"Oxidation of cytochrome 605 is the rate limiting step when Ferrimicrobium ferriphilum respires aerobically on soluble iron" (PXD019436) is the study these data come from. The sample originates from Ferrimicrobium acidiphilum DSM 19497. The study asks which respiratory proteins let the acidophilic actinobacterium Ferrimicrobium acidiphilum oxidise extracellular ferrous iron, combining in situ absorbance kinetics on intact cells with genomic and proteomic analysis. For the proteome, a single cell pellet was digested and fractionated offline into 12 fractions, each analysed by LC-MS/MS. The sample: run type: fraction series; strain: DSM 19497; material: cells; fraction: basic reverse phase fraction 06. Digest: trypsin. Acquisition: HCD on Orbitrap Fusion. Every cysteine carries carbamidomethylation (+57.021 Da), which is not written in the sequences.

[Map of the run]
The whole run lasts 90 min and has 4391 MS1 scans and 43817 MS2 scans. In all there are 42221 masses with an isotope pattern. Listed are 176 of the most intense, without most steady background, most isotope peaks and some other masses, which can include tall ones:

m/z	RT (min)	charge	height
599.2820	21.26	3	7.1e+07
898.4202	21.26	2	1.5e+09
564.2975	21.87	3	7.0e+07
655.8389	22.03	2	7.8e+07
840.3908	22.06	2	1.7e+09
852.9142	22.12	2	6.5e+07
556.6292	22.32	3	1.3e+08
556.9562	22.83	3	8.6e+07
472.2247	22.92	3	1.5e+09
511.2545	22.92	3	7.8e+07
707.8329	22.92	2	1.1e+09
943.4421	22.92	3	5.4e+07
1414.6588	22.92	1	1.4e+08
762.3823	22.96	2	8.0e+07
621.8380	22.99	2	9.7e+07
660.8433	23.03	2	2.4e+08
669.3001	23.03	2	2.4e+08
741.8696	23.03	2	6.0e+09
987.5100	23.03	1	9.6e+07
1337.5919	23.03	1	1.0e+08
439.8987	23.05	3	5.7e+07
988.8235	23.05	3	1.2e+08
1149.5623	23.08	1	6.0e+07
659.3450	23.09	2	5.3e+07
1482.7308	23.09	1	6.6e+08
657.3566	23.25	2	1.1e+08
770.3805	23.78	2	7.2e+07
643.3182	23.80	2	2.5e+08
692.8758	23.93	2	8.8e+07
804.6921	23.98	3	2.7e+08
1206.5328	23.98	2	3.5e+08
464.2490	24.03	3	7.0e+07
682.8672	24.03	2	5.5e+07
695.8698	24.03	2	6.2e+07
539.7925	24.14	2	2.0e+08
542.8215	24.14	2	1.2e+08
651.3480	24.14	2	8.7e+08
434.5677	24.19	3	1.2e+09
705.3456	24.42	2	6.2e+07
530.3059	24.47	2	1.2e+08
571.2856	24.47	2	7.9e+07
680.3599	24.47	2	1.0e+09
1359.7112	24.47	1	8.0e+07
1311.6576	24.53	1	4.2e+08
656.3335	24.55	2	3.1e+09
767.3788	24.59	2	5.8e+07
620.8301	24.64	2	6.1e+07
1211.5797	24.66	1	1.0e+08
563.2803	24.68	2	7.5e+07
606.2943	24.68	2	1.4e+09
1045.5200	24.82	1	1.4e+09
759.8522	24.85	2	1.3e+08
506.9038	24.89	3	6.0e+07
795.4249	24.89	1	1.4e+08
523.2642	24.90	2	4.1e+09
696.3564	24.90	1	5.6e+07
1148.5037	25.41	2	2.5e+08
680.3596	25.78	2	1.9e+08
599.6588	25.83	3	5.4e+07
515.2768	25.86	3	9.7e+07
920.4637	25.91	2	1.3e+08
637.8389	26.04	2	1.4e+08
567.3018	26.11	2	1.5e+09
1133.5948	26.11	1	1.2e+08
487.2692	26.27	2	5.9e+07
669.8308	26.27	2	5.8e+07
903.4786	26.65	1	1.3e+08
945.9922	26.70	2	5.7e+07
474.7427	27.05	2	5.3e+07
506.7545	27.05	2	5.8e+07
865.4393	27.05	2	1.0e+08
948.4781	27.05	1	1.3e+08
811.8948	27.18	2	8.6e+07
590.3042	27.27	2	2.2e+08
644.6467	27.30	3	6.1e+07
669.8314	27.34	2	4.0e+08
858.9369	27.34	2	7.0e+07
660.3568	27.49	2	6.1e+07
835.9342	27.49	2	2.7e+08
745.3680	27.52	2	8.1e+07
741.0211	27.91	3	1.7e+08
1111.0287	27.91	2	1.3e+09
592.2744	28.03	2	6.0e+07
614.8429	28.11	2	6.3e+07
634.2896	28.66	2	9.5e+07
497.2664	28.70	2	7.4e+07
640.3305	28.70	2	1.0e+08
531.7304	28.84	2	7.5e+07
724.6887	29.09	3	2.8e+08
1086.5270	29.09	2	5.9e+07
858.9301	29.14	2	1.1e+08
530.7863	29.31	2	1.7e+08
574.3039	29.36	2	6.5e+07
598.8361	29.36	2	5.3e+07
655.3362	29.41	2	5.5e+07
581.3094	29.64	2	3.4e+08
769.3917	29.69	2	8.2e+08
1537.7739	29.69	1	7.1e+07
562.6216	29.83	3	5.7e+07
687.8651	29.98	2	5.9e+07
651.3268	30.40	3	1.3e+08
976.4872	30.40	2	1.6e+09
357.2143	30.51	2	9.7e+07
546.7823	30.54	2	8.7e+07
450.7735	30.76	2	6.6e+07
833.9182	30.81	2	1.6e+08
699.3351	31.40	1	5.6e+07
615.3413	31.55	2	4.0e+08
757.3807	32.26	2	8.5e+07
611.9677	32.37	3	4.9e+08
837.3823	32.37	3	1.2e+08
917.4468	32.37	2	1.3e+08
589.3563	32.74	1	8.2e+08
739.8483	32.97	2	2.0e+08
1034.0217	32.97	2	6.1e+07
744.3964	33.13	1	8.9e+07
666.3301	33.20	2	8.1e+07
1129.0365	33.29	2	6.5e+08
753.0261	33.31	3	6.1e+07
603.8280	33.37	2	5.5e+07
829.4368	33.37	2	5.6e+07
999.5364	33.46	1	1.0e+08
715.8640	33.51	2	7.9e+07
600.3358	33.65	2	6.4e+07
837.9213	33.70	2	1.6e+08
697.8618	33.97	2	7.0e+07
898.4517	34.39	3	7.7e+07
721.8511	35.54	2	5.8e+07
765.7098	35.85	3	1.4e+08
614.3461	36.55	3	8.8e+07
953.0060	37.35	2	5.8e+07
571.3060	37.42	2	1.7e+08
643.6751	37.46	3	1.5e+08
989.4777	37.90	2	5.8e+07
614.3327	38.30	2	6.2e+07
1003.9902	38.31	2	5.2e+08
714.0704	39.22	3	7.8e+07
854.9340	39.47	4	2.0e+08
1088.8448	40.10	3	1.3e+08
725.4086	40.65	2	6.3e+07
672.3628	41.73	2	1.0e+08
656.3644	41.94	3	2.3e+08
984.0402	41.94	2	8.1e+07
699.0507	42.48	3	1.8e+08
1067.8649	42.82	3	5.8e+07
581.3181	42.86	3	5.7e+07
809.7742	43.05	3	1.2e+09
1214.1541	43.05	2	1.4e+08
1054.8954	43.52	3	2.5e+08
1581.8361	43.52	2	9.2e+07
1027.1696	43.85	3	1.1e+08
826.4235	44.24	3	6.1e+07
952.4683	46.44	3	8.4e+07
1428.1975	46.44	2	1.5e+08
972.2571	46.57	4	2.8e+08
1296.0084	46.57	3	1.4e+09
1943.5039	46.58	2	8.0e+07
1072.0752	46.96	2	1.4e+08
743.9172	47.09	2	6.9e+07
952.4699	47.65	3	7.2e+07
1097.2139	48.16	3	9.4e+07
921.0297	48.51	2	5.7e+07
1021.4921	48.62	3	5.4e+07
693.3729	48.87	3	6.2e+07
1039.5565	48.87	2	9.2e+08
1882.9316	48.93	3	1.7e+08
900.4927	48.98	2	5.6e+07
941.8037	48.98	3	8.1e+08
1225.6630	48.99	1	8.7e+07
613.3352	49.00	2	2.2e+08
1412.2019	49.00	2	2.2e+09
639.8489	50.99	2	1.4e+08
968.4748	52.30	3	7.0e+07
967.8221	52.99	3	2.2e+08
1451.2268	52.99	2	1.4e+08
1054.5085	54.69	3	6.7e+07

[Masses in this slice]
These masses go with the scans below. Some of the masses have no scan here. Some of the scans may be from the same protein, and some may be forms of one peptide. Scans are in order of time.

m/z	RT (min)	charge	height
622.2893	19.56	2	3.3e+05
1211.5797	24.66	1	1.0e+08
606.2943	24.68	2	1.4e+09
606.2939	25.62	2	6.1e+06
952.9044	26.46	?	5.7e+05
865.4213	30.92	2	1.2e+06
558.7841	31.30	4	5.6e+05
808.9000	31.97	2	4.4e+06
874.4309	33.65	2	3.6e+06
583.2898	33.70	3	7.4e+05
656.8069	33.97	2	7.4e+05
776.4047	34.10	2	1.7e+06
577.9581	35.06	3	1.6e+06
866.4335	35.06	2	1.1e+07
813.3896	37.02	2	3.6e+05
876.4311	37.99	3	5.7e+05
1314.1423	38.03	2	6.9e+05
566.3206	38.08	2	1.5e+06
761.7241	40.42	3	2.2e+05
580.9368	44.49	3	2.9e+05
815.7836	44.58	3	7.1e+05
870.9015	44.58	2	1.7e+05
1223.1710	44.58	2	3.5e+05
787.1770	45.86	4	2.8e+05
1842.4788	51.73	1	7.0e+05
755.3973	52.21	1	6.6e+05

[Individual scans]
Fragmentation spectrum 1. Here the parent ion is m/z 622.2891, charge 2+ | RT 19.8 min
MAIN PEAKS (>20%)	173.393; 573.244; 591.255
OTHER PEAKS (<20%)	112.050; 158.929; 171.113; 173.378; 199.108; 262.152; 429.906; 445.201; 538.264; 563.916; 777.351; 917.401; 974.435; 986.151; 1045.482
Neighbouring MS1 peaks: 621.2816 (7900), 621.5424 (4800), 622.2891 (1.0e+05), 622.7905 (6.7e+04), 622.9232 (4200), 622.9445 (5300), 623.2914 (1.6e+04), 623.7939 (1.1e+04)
Sequence: TPAGPNPW[Dioxidation]ESR (prob. 85%); anything else (prob. 15%)
Explained peaks: 591.26 = y_4-H2O, 974.44 = y_8, 262.15 = y_2, 538.26 = b_6, 199.11 = b_2, 1045.48 = y_9, 917.40 = y_7, 171.11 = a_2

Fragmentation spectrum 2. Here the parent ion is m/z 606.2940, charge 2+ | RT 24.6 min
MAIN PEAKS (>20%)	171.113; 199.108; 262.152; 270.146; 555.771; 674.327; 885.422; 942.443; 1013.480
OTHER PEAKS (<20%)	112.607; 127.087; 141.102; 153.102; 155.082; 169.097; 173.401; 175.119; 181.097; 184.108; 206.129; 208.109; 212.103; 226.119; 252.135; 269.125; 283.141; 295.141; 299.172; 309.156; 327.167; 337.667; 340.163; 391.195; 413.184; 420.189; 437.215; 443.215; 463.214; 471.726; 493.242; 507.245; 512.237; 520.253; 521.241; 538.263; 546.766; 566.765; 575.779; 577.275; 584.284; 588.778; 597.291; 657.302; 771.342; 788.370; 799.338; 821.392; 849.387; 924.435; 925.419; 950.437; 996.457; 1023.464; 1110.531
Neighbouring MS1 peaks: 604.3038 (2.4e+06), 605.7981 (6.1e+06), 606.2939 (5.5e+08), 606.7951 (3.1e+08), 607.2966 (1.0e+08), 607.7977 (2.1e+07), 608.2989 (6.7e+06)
Relative to scan 1, the neutral mass is about 31.99 Da lighter. Recurring here: that scan's b_2, b_6 and y_2. Moved by the same mass: scan 1's y_7 to 885.42, y_8 to 942.44, y_9 to 1013.48.
Sequence: TPAGPNPWESR (prob. 99%)
Explained peaks: 942.44 = y_8, 555.77 = y_10^2, 1013.48 = y_9, 674.33 = y_5, 885.42 = y_7, 199.11 = b_2, 171.11 = a_2, 262.15 = y_2, 270.15 = b_3, 327.17 = b_4, 252.14 = b_3-H2O, 443.22 = y_7^2, 788.37 = y_6, 471.73 = y_8^2, 226.12 = PAG internal, 169.10 = PA internal, 597.29 = parent-H2O^2, 212.10 = PN internal, 1110.53 = y_10, 507.25 = y_9^2, 141.10 = PA-CO internal, 538.26 = b_6, 391.20 = y_3, 577.28 = y_4, 309.16 = b_4-H2O, 175.12 = y_1, 520.25 = b_6-H2O, 950.44 = b_9, 437.22 = PAGPN internal, 337.67 = y_5^2, 155.08 = GP internal, 657.30 = y_5-NH3, 269.13 = GPN internal, 771.34 = y_6-NH3, 340.16 = AGPN internal, 925.42 = y_8-NH3, 521.24 = b_6-NH3, 127.09 = GP-CO internal, 181.10 = b_2-H2O, 299.17 = a_4, 463.21 = y_8-NH3^2, 546.77 = y_10-H2O^2, 924.44 = y_8-H2O, 996.46 = y_9-NH3, 413.18 = PWE internal, 184.11 = PN-CO internal, 821.39 = b_8

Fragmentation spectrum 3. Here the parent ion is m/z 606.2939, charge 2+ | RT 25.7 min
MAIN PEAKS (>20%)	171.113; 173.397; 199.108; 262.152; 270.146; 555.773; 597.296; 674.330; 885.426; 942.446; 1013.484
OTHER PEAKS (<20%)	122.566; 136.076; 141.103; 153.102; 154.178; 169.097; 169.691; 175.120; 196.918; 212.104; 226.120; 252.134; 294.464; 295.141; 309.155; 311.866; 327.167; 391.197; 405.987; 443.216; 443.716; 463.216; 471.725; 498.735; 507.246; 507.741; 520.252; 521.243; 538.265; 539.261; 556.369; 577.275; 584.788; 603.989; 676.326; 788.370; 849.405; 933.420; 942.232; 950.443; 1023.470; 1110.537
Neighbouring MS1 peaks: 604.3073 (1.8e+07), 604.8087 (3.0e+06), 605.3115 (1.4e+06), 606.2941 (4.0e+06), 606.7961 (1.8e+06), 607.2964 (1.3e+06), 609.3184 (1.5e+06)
The same precursor as scan 2. Shared peaks include that scan's y_7, y_7^2, y_8, y_8^2, y_9, y_9^2, y_10 and y_10^2.
Sequence: TPAGPNPWESR (prob. 99%)
Explained peaks: 555.77 = y_10^2, 942.45 = y_8, 1013.48 = y_9, 885.43 = y_7, 674.33 = y_5, 199.11 = b_2, 270.15 = b_3, 171.11 = a_2, 262.15 = y_2, 597.30 = parent-H2O^2, 327.17 = b_4, 507.25 = y_9^2, 443.72 = y_7^2 isotope, 443.22 = y_7^2, 471.73 = y_8^2, 788.37 = y_6, 950.44 = b_9, 252.13 = b_3-H2O, 212.10 = PN internal, 226.12 = PAG internal, 538.27 = b_6, 577.28 = y_4, 933.42 = b_9-NH3, 309.16 = b_4-H2O, 169.10 = PA internal, 1110.54 = y_10, 175.12 = y_1, 463.22 = y_8-NH3^2, 141.10 = PA-CO internal, 391.20 = y_3, 520.25 = b_6-H2O, 498.74 = y_9-NH3^2

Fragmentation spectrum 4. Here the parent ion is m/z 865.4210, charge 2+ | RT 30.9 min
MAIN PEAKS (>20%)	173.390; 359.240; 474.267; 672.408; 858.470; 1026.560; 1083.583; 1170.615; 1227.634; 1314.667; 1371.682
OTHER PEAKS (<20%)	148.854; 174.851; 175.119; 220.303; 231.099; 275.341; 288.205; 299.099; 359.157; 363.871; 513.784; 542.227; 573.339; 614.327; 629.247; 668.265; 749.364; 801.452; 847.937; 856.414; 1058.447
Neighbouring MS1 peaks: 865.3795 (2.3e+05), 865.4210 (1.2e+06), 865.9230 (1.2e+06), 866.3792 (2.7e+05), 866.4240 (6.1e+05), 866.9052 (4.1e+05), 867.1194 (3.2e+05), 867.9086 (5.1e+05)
Sequence: VDGSGSGSGPAGEVVDAIR (prob. 99%)
Explained peaks: 1083.58 = y_11, 1026.56 = y_10, 1227.63 = y_13, 858.47 = y_8, 1170.62 = y_12, 1314.67 = y_14, 474.27 = y_4, 672.41 = y_6, 1371.68 = y_15, 359.24 = y_3, 573.34 = y_5, 801.45 = y_7, 856.41 = parent-H2O^2, 175.12 = y_1, 749.36 = y_17-H2O^2, 513.78 = y_10^2, 629.25 = b_8-H2O, 542.23 = b_7-H2O, 1058.45 = b_13, 359.16 = b_4, 288.21 = y_2, 614.33 = y_13^2

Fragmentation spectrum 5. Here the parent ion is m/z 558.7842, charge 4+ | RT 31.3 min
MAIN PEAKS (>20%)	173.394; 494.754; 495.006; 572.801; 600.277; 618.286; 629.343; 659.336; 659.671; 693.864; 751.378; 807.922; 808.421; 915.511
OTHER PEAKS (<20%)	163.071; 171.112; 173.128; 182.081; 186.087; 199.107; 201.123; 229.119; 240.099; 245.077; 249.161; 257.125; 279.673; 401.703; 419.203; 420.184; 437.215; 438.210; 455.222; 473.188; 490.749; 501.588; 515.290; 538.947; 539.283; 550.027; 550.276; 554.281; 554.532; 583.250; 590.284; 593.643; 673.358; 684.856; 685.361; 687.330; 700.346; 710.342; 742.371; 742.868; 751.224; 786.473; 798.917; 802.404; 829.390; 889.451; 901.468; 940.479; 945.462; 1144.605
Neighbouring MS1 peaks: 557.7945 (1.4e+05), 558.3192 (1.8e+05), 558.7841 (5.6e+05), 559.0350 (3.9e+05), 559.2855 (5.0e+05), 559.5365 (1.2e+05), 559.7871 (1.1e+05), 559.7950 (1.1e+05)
Sequence: QGAPTYLDELDKVEDTGRPK (prob. 99%)
Explained peaks: 751.38 = y_13^2, 618.29 = b_6, 808.42 = y_14^2 isotope, 659.67 = y_17^3 isotope, 629.34 = y_11^2, 600.28 = b_6-H2O, 693.86 = y_12^2, 807.92 = y_14^2, 495.01 = y_17^4 isotope, 494.75 = y_17^4, 659.34 = y_17^3, 572.80 = y_10^2, 802.40 = y_7, 437.22 = b_5-H2O, 901.47 = y_8, 673.36 = y_6, 742.87 = y_13-NH3^2, 889.45 = y_15^2, 685.36 = y_12-H2O^2 isotope, 515.29 = y_9^2, 279.67 = y_5^2, 539.28 = y_14^3 isotope, 554.28 = parent-H2O^4, 590.28 = PTYLD internal, 684.86 = y_12-H2O^2, 229.12 = LD internal, 742.37 = y_13-H2O^2, 554.53 = parent-NH3^4, 201.12 = LD-CO internal, 245.08 = DE internal, 829.39 = b_15-NH3^2, 538.95 = y_14^3, 455.22 = b_5, 171.11 = PT-CO internal, 257.13 = b_3, 1144.61 = y_10, 473.19 = DELD internal, 798.92 = y_14-H2O^2, 240.10 = b_3-NH3, 401.70 = y_7^2, 199.11 = PT internal, 186.09 = b_2

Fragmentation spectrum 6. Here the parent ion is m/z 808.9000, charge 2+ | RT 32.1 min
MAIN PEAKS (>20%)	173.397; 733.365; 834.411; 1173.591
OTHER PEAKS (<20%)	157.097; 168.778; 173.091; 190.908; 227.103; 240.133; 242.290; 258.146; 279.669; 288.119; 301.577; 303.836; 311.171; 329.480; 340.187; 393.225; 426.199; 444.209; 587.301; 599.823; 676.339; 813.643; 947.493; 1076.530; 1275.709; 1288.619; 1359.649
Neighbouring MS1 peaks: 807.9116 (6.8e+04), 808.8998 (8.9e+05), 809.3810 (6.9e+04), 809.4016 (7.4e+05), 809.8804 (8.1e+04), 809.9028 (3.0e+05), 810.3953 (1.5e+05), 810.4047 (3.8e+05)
Sequence: GVTADPELTGPADFAR (prob. 99%)
Explained peaks: 1173.59 = y_11, 834.41 = y_8, 733.37 = y_7, 1288.62 = y_12, 587.30 = y_11^2, 288.12 = TAD internal, 947.49 = y_9, 676.34 = y_6, 1076.53 = y_10, 444.21 = b_5, 426.20 = b_5-H2O, 258.15 = b_3, 311.17 = b_4-H2O, 227.10 = PE internal, 1359.65 = y_13, 393.23 = y_3, 240.13 = b_3-H2O, 340.19 = PEL internal, 157.10 = b_2, 173.09 = TA internal

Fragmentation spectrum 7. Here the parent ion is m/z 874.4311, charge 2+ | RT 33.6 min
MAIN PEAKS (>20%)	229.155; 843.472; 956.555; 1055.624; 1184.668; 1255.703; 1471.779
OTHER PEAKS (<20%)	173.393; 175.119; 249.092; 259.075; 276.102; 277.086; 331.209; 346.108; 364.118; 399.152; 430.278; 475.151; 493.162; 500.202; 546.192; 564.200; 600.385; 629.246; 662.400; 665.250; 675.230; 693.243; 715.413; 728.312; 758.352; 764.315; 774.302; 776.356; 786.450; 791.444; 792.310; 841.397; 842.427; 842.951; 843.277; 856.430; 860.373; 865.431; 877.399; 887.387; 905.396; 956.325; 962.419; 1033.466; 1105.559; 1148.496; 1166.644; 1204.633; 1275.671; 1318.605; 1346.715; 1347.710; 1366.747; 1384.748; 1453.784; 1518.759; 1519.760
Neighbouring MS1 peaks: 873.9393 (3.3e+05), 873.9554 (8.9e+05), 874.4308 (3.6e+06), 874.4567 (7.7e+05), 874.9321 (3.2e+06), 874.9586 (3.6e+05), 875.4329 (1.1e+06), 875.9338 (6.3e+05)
Sequence: M[Oxidation]Q[Deamidated]SEAEVLGADGIVGVR (prob. 99%)
Explained peaks: 843.47 = y_9, 956.56 = y_10, 1055.62 = y_11, 1184.67 = y_12, 1255.70 = y_13, 1471.78 = y_15, 792.31 = b_7, 786.45 = y_8, 600.39 = y_6, 277.09 = b_2, 693.24 = b_6, 1384.75 = y_14, 715.41 = y_7, 331.21 = y_3, 564.20 = b_5, 905.40 = b_8, 430.28 = y_4, 493.16 = b_4, 364.12 = b_3, 675.23 = b_6-H2O, 774.30 = b_7-H2O, 865.43 = parent-H2O^2, 475.15 = b_4-H2O, 259.08 = b_2-H2O, 841.40 = b_8-CH4SO, 887.39 = b_8-H2O, 728.31 = b_7-CH4SO, 546.19 = b_5-H2O, 249.09 = a_2, 346.11 = b_3-H2O, 764.32 = a_7, 629.25 = b_6-CH4SO, 665.25 = a_6, 175.12 = y_1, 962.42 = b_9, 1366.75 = y_14-H2O, 500.20 = b_5-CH4SO, 877.40 = a_8

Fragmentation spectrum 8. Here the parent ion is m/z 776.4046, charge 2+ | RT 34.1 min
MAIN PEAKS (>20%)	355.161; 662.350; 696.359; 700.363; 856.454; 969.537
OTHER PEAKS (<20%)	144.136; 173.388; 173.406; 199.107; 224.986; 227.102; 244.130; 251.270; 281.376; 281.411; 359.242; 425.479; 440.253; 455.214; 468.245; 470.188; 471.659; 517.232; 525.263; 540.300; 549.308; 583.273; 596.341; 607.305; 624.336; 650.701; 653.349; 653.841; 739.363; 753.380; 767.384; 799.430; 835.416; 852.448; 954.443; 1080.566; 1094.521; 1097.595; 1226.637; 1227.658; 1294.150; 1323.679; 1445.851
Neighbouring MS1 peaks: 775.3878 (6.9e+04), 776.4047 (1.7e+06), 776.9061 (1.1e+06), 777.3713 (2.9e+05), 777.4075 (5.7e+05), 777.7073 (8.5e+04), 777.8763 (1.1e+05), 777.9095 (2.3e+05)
Sequence: LDPEQLGVPEDAIR (prob. 99%)
Explained peaks: 700.36 = y_6, 662.35 = y_12^2, 856.45 = y_8, 969.54 = y_9, 355.16 = PEQ internal, 696.36 = b_6, 1097.60 = y_10, 852.45 = b_8, 799.43 = y_7, 583.27 = b_5, 624.34 = PEQLGV internal, 468.25 = PEQL internal, 227.10 = PE internal, 653.84 = y_12-NH3^2, 1080.57 = y_10-NH3, 753.38 = b_7, 1226.64 = y_11, 1323.68 = y_12, 470.19 = DPEQ internal, 359.24 = y_3, 540.30 = y_10-H2O^2, 199.11 = PE-CO internal, 455.21 = b_4, 653.35 = y_12-H2O^2, 549.31 = y_10^2, 835.42 = b_8-NH3

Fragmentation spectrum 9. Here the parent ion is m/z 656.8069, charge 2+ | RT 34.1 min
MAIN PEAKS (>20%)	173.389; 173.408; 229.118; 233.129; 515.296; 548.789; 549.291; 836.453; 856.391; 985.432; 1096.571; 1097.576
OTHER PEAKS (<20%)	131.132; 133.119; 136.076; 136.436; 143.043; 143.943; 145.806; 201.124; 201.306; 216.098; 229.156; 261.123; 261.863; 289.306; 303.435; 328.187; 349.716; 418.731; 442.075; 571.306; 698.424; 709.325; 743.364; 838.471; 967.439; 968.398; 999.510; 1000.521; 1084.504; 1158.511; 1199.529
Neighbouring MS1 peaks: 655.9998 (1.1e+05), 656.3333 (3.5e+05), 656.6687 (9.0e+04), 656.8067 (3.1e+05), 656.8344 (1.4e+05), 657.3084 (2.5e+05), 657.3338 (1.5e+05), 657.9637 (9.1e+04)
Sequence: LDVEFKEFGND (prob. 99%)
Explained peaks: 856.39 = y_7, 229.12 = b_2, 985.43 = y_8, 1084.50 = y_9, 201.12 = a_2, 709.33 = y_6, 1199.53 = y_10, 968.40 = y_8-NH3, 328.19 = b_3

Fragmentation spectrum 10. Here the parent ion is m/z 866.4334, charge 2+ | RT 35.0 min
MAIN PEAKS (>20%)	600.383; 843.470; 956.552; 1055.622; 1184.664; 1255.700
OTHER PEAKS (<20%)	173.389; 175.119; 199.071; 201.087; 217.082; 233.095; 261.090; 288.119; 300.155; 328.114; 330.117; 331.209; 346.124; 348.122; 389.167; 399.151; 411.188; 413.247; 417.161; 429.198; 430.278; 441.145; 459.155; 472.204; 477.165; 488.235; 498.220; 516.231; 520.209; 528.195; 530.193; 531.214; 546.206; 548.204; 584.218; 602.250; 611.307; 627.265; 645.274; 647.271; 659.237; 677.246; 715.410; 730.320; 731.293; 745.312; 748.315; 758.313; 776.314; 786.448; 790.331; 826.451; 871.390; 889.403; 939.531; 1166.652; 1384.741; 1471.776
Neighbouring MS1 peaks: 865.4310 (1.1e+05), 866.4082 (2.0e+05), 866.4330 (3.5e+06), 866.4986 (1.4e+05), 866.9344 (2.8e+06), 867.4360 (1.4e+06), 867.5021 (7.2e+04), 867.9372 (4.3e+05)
Against scan 7, this peptide measures about 16.00 Da lighter. Recurring here: that scan's y_8, y_9, y_10, y_11, y_12, y_13, y_14 and y_15. Moved by the same mass: that scan's b_2 to 261.09, b_3 to 348.12, b_4 to 477.17, b_5 to 548.20, b_6 to 677.25.
Sequence: MQ[Deamidated]SEAEVLGADGIVGVR (prob. 98%)
Explained peaks: 843.47 = y_9, 956.55 = y_10, 1055.62 = y_11, 1184.66 = y_12, 600.38 = y_6, 1255.70 = y_13, 786.45 = y_8, 715.41 = y_7, 677.25 = b_6, 1471.78 = y_15, 261.09 = b_2, 776.31 = b_7, 417.16 = Q[Deamidated]SEA internal, 331.21 = y_3, 288.12 = SEA internal, 1384.74 = y_14, 348.12 = b_3, 430.28 = y_4, 548.20 = b_5, 659.24 = b_6-H2O, 477.17 = b_4, 233.10 = a_2, 459.16 = b_4-H2O, 217.08 = Q[Deamidated]S internal, 530.19 = b_5-H2O, 175.12 = y_1, 300.16 = AEV internal, 328.11 = Q[Deamidated]SE-H2O internal, 889.40 = b_8, 748.32 = a_7, 201.09 = EA internal, 1166.65 = y_12-H2O, 346.12 = Q[Deamidated]SE internal, 871.39 = b_8-H2O, 413.25 = y_4-NH3, 199.07 = Q[Deamidated]S-H2O internal, 429.20 = EAEV internal, 520.21 = a_5, 939.53 = y_10-NH3

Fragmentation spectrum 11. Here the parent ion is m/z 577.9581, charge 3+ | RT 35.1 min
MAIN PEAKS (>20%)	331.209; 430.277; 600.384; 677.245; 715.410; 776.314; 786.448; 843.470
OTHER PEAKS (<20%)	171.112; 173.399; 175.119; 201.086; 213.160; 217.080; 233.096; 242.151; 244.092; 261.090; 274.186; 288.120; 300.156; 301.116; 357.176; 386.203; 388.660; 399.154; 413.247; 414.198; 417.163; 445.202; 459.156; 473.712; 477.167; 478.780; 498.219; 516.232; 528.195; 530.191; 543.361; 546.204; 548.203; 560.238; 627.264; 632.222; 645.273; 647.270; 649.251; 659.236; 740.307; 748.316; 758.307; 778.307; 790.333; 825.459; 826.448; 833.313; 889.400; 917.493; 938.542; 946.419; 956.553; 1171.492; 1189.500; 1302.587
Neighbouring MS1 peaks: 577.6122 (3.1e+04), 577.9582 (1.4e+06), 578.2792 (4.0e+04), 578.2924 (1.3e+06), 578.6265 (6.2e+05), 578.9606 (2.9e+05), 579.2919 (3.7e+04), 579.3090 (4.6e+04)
The same neutral mass as scan 10, at another charge and at about the same time. Shared peaks include that scan's y_1, y_3, y_4, y_6, y_7, y_8, y_9 and y_10.
Sequence: MQ[Deamidated]SEAEVLGADGIVGVR (prob. 95%)
Explained peaks: 843.47 = y_9, 715.41 = y_7, 430.28 = y_4, 600.38 = y_6, 776.31 = b_7, 677.25 = b_6, 331.21 = y_3, 786.45 = y_8, 956.55 = y_10, 758.31 = b_7-H2O, 543.36 = y_5, 1189.50 = b_12, 825.46 = y_9-H2O, 946.42 = b_9, 261.09 = b_2, 357.18 = LGAD internal, 175.12 = y_1, 548.20 = b_5, 659.24 = b_6-H2O, 478.78 = y_10^2, 748.32 = a_7, 826.45 = y_9-NH3, 244.09 = GAD internal, 417.16 = Q[Deamidated]SEA internal, 300.16 = AEV internal, 171.11 = LG internal, 477.17 = b_4, 288.12 = SEA internal, 213.16 = VL internal, 274.19 = y_2, 242.15 = LGA internal, 413.25 = y_4-NH3, 233.10 = a_2, 889.40 = b_8, 938.54 = y_10-H2O, 530.19 = b_5-H2O, 649.25 = a_6, 301.12 = GADG internal, 201.09 = EA internal, 1171.49 = b_12-H2O, 217.08 = Q[Deamidated]S internal, 459.16 = b_4-H2O, 1302.59 = b_13

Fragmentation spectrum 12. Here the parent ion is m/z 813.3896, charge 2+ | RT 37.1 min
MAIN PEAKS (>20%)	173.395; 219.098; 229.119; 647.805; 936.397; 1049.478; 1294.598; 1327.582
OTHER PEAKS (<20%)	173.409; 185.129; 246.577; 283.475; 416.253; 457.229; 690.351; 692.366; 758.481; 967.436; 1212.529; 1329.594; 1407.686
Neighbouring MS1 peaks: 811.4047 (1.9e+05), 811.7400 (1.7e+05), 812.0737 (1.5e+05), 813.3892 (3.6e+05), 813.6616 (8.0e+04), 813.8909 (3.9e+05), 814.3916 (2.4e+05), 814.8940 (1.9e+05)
Sequence: LDVEFKEFGNDIAE (prob. 85%); anything else (prob. 15%)
Explained peaks: 1294.60 = b_11, 647.81 = b_11^2, 219.10 = y_2, 229.12 = b_2, 1407.69 = b_12, 457.23 = b_4

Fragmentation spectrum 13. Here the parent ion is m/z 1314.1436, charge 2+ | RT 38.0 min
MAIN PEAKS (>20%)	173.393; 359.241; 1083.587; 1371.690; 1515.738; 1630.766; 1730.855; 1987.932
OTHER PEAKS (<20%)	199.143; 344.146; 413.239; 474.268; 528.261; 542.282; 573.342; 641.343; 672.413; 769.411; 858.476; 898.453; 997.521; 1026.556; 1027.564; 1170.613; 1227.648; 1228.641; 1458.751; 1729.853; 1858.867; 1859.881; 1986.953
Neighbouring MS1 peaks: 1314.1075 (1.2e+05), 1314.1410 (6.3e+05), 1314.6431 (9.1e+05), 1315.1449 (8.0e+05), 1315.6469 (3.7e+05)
Compared with scan 4, the neutral mass is about 897.45 Da heavier. Recurring here: that scan's y_5, y_6, y_8, y_10, y_11, y_12, y_13 and y_15.
Sequence: VVVN[Deamidated]DLGAEVDGSGSGSGPAGEVVDAIR (prob. 95%)
Explained peaks: 1630.77 = y_18, 1515.74 = y_17, 1730.86 = y_19 isotope, 359.24 = y_3, 1371.69 = y_15, 1083.59 = y_11, 1729.85 = y_19, 858.48 = y_8, 1986.95 = y_22, 474.27 = y_4, 898.45 = b_9, 1859.88 = y_20 isotope, 1228.64 = y_13 isotope, 1027.56 = y_10 isotope, 672.41 = y_6, 1026.56 = y_10, 769.41 = b_8, 1227.65 = y_13, 573.34 = y_5, 1858.87 = y_20, 1170.61 = y_12, 641.34 = b_6, 997.52 = b_10, 413.24 = b_4, 528.26 = b_5, 199.14 = b_2, 344.15 = N[Deamidated]DL internal

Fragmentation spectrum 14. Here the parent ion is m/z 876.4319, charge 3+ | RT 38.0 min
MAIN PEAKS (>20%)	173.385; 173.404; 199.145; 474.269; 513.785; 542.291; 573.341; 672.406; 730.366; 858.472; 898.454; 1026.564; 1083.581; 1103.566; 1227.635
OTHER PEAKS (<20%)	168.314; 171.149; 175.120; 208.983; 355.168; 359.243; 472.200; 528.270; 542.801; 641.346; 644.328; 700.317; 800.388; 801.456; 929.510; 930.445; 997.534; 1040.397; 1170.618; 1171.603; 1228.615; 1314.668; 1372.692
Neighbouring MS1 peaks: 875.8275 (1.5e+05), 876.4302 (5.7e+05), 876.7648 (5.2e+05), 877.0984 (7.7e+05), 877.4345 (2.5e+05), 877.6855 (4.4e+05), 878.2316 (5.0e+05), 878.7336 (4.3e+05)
Same neutral mass as scan 13, in a different charge state and at about the same time. The peaks in common include that scan's y_4, y_5, y_6, y_8, y_10, y_11, y_12 and y_13.
Sequence: VVVN[Deamidated]DLGAEVDGSGSGSGPAGEVVDAIR (prob. 95%)
Explained peaks: 1026.56 = y_10, 858.47 = y_8, 1083.58 = y_11, 513.79 = y_10^2, 672.41 = y_6, 542.29 = y_11^2, 898.45 = b_9, 199.15 = b_2, 573.34 = y_5, 1227.64 = y_13, 474.27 = y_4, 1170.62 = y_12, 929.51 = y_9, 1314.67 = y_14, 171.15 = a_2, 997.53 = b_10, 801.46 = y_7, 528.27 = b_5, 175.12 = y_1, 359.24 = y_3, 641.35 = b_6

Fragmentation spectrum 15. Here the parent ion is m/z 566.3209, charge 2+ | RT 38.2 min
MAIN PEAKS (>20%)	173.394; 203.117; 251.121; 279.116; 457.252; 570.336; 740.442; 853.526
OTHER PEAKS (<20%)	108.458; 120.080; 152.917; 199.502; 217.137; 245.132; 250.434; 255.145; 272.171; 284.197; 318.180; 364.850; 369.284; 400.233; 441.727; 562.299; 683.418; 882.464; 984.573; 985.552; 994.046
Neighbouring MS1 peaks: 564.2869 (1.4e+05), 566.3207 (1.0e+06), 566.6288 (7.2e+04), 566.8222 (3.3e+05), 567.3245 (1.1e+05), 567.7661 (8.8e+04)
Sequence: FMIGLLGQPR (prob. 99%)
Explained peaks: 740.44 = y_7, 853.53 = y_8, 251.12 = a_2, 570.34 = y_5, 457.25 = y_4, 279.12 = b_2, 683.42 = y_6, 120.08 = imm. F, 272.17 = y_2, 984.57 = y_9, 284.20 = IGL internal, 562.30 = b_5, 255.15 = y_2-NH3, 400.23 = y_3, 217.14 = MI-CO internal, 245.13 = MI internal

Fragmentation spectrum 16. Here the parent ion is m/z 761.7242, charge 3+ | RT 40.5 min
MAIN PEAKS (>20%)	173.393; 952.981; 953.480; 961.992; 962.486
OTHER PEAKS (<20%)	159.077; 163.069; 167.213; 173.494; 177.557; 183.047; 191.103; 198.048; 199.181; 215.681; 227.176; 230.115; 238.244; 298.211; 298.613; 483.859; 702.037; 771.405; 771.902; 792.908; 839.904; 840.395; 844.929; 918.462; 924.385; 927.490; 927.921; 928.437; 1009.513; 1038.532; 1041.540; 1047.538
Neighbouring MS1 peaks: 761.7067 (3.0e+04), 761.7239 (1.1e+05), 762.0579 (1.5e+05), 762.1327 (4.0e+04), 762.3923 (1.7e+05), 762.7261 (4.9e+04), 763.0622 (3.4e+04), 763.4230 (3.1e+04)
Sequence: LLALPHQWGGHTTEFFSIGTA (prob. 90%)
Explained peaks: 953.48 = b_17-NH3^2, 962.49 = b_17^2 isotope, 952.98 = b_17-H2O^2, 961.99 = b_17^2, 844.93 = b_15^2, 298.21 = b_3, 771.90 = b_14^2 isotope, 227.18 = b_2, 1009.51 = b_18-H2O^2, 918.46 = b_16^2, 771.41 = b_14^2, 928.44 = y_17-NH3^2, 1038.53 = b_19-NH3^2, 927.92 = y_17-H2O^2, 191.10 = y_2, 159.08 = GT internal, 230.12 = y_3-H2O, 199.18 = a_2

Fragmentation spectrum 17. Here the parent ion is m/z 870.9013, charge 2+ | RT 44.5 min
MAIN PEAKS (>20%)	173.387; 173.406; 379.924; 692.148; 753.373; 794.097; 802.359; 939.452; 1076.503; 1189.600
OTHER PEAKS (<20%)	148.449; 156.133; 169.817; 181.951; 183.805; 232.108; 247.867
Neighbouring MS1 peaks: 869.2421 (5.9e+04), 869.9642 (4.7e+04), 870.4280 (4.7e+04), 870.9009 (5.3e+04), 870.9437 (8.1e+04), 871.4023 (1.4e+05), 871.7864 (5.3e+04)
Sequence: GTFN[Deamidated]MIHWAASYWR (prob. 85%); anything else (prob. 15%)
Explained peaks: 939.45 = y_7, 1076.50 = y_8, 753.37 = y_6, 802.36 = b_7, 1189.60 = y_9

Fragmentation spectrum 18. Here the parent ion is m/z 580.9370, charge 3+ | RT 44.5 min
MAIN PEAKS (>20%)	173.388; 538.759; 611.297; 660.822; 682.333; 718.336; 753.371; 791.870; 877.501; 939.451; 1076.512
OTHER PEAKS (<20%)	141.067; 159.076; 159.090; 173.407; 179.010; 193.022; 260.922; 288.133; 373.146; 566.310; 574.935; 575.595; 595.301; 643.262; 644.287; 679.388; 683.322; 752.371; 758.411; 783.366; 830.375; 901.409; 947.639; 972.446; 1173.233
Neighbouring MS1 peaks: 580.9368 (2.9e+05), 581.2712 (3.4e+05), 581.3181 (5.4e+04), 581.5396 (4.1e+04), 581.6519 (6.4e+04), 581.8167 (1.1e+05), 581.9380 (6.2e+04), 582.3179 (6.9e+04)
Sequence: unknown

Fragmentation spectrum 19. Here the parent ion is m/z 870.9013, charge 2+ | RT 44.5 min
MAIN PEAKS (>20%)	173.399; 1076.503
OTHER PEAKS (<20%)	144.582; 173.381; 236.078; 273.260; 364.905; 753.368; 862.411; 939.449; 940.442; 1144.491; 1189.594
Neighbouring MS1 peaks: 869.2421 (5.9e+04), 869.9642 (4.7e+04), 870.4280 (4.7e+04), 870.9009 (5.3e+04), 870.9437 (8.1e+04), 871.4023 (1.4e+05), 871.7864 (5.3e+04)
Same precursor as scan 17 and at about the same time. Recurring here: scan 17's y_6, y_7, y_8 and y_9.
Sequence: GTFN[Deamidated]MIHWAASYWR (prob. 90%)
Explained peaks: 1076.50 = y_8, 939.45 = y_7, 1189.59 = y_9, 753.37 = y_6

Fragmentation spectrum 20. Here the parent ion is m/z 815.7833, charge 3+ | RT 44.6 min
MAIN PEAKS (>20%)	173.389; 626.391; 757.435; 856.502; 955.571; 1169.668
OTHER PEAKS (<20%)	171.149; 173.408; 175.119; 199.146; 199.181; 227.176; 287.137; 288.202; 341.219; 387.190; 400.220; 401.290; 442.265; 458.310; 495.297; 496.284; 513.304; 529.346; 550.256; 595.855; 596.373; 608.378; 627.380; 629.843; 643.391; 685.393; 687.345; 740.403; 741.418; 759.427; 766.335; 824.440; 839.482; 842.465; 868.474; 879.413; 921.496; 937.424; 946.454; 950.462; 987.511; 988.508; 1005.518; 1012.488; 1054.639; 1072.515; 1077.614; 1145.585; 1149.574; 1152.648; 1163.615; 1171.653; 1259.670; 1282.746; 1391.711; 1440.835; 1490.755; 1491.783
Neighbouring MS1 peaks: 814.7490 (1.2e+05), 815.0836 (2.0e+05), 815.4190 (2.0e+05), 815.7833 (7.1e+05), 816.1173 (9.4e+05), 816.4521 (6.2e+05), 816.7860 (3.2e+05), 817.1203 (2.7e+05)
Sequence: IINTAIDTYGTLDVVVNNAGILR (prob. 99%)
Explained peaks: 856.50 = y_8, 955.57 = y_9, 757.44 = y_7, 1169.67 = y_11, 626.39 = b_6, 643.39 = y_6, 1391.71 = b_13, 1054.64 = y_10, 513.30 = b_5, 199.18 = a_2, 458.31 = y_4, 529.35 = y_5, 495.30 = b_5-H2O, 842.47 = b_8, 1282.75 = y_12, 1005.52 = b_9, 988.51 = b_9-NH3, 288.20 = y_2, 227.18 = b_2, 387.19 = GTLD internal, 740.40 = y_7-NH3, 341.22 = b_3, 1440.84 = y_14, 987.51 = b_9-H2O, 401.29 = y_3, 839.48 = y_8-NH3, 1145.59 = b_11-H2O, 400.22 = INTA internal, 1259.67 = b_12-NH3, 741.42 = b_7, 608.38 = b_6-H2O, 442.27 = b_4, 171.15 = VV-CO internal, 175.12 = y_1, 1152.65 = y_11-NH3, 496.28 = b_5-NH3, 287.14 = NTA internal, 199.15 = VV internal

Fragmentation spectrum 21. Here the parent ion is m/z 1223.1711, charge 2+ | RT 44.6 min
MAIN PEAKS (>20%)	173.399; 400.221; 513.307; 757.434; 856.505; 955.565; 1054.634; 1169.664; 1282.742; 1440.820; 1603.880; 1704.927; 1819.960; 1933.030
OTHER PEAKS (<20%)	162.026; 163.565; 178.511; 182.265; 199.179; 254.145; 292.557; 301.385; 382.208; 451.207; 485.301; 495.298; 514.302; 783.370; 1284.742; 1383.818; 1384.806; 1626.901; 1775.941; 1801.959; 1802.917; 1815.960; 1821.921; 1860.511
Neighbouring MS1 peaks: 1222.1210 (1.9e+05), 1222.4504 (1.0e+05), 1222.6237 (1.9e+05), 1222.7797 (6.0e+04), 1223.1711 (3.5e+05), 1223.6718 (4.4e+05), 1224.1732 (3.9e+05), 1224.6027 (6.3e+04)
The same neutral mass as scan 20, in a different charge state and at about the same time. Recurring here: that scan's b_5, y_7, y_8, y_9, y_10, y_11, y_12 and y_14.
Sequence: IINTAIDTYGTLDVVVNNAGILR (prob. 99%)
Explained peaks: 1440.82 = y_14, 1819.96 = y_17, 1169.66 = y_11, 856.51 = y_8, 1933.03 = y_18, 1603.88 = y_15, 757.43 = y_7, 1282.74 = y_12, 513.31 = b_5, 955.57 = y_9, 1054.63 = y_10, 1704.93 = y_16, 400.22 = INTA internal, 1383.82 = y_13, 1801.96 = y_17-H2O, 1802.92 = y_17-NH3, 495.30 = b_5-H2O, 199.18 = a_2

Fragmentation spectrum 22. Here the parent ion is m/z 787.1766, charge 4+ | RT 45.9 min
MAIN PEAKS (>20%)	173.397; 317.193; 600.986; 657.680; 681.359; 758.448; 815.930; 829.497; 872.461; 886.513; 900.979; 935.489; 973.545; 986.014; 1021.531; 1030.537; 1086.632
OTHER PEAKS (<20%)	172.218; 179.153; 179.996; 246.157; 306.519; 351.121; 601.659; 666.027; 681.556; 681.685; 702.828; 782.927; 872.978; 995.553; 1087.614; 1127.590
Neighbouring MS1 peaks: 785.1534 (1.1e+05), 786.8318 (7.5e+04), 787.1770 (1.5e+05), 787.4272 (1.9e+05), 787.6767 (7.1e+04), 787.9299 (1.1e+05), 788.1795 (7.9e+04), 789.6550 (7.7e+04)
Sequence: ASGPTKDEVGHDPLLLLGSTALSGASQLLAAR (prob. 90%)
Explained peaks: 973.55 = y_10, 886.51 = y_9, 815.93 = b_16^2, 758.45 = y_7, 1030.54 = b_21^2, 1086.63 = y_11, 872.46 = b_17^2, 986.01 = b_20-H2O^2, 600.99 = b_18^3, 935.49 = b_19-H2O^2, 829.50 = y_8, 900.98 = b_18^2, 317.19 = y_3, 1021.53 = b_21-H2O^2, 782.93 = parent-NH3^4, 702.83 = b_14^2, 246.16 = y_2

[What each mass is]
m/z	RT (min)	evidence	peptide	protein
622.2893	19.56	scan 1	TPAGPNPW[Dioxidation]ESR	ctaD2
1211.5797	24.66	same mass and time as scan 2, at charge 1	TPAGPNPWESR	ctaD2
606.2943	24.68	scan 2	TPAGPNPWESR	ctaD2
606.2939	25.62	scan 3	TPAGPNPWESR	ctaD2
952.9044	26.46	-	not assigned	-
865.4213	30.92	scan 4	VDGSGSGSGPAGEVVDAIR	Putative short-chain type dehydrogenase/reductase (A0A0D8FTW6)
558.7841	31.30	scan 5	QGAPTYLDELDKVEDTGRPK	spoIIIE
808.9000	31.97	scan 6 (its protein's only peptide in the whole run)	GVTADPELTGPADFAR	Protoporphyrinogen oxidase (A0A0D8FY47) (rests on one peptide)
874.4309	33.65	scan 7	M[Oxidation]Q[Deamidated]SEAEVLGADGIVGVR	Heavy metal-binding domain-containing protein (A0A0D8FQK1)
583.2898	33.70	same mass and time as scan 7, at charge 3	M[Oxidation]Q[Deamidated]SEAEVLGADGIVGVR	Heavy metal-binding domain-containing protein (A0A0D8FQK1)
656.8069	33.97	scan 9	LDVEFKEFGND	Heavy metal-binding domain-containing protein (A0A0D8FQK1)
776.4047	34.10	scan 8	LDPEQLGVPEDAIR	Heavy metal-binding domain-containing protein (A0A0D8FQK1)
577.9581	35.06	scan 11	MQ[Deamidated]SEAEVLGADGIVGVR	Heavy metal-binding domain-containing protein (A0A0D8FQK1)
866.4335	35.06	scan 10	MQ[Deamidated]SEAEVLGADGIVGVR	Heavy metal-binding domain-containing protein (A0A0D8FQK1)
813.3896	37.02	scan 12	LDVEFKEFGNDIAE	Heavy metal-binding domain-containing protein (A0A0D8FQK1)
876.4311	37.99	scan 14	VVVN[Deamidated]DLGAEVDGSGSGSGPAGEVVDAIR	Putative short-chain type dehydrogenase/reductase (A0A0D8FTW6)
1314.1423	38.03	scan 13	VVVN[Deamidated]DLGAEVDGSGSGSGPAGEVVDAIR	Putative short-chain type dehydrogenase/reductase (A0A0D8FTW6)
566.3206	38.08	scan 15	FMIGLLGQPR	ctaD2
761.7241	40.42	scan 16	LLALPHQWGGHTTEFFSIGTA	Heavy metal-binding domain-containing protein (A0A0D8FQK1)
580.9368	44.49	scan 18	not assigned	-
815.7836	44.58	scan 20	IINTAIDTYGTLDVVVNNAGILR	Putative short-chain type dehydrogenase/reductase (A0A0D8FTW6)
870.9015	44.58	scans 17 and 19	GTFN[Deamidated]MIHWAASYWR	Putative short-chain type dehydrogenase/reductase (A0A0D8FTW6)
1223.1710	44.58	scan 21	IINTAIDTYGTLDVVVNNAGILR	Putative short-chain type dehydrogenase/reductase (A0A0D8FTW6)
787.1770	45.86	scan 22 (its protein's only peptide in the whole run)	ASGPTKDEVGHDPLLLLGSTALSGASQLLAAR	ilvX2 (rests on one peptide)
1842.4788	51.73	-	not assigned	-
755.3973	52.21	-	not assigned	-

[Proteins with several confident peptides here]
- Scans 1, 2, 3 and 15: 2 peptides of Cytochrome c oxidase subunit 1 (ctaD2, A0A0D8FS82). These scans cover residues 533-542 and 585-595 of its 649 residues.
- Scans 4, 13, 14, 17, 19, 20 and 21: 4 peptides of Putative short-chain type dehydrogenase/reductase (FEAC_14920, A0A0D8FTW6). These scans cover residues 34-61, 83-105 and 127-140 of its 304 residues.
- Scans 7, 8, 9, 10, 11, 12 and 16: 5 peptides of Heavy metal-binding domain-containing protein (FEAC_28580, A0A0D8FQK1). These scans cover residues 6-19, 95-125 and 233-253 of its 275 residues.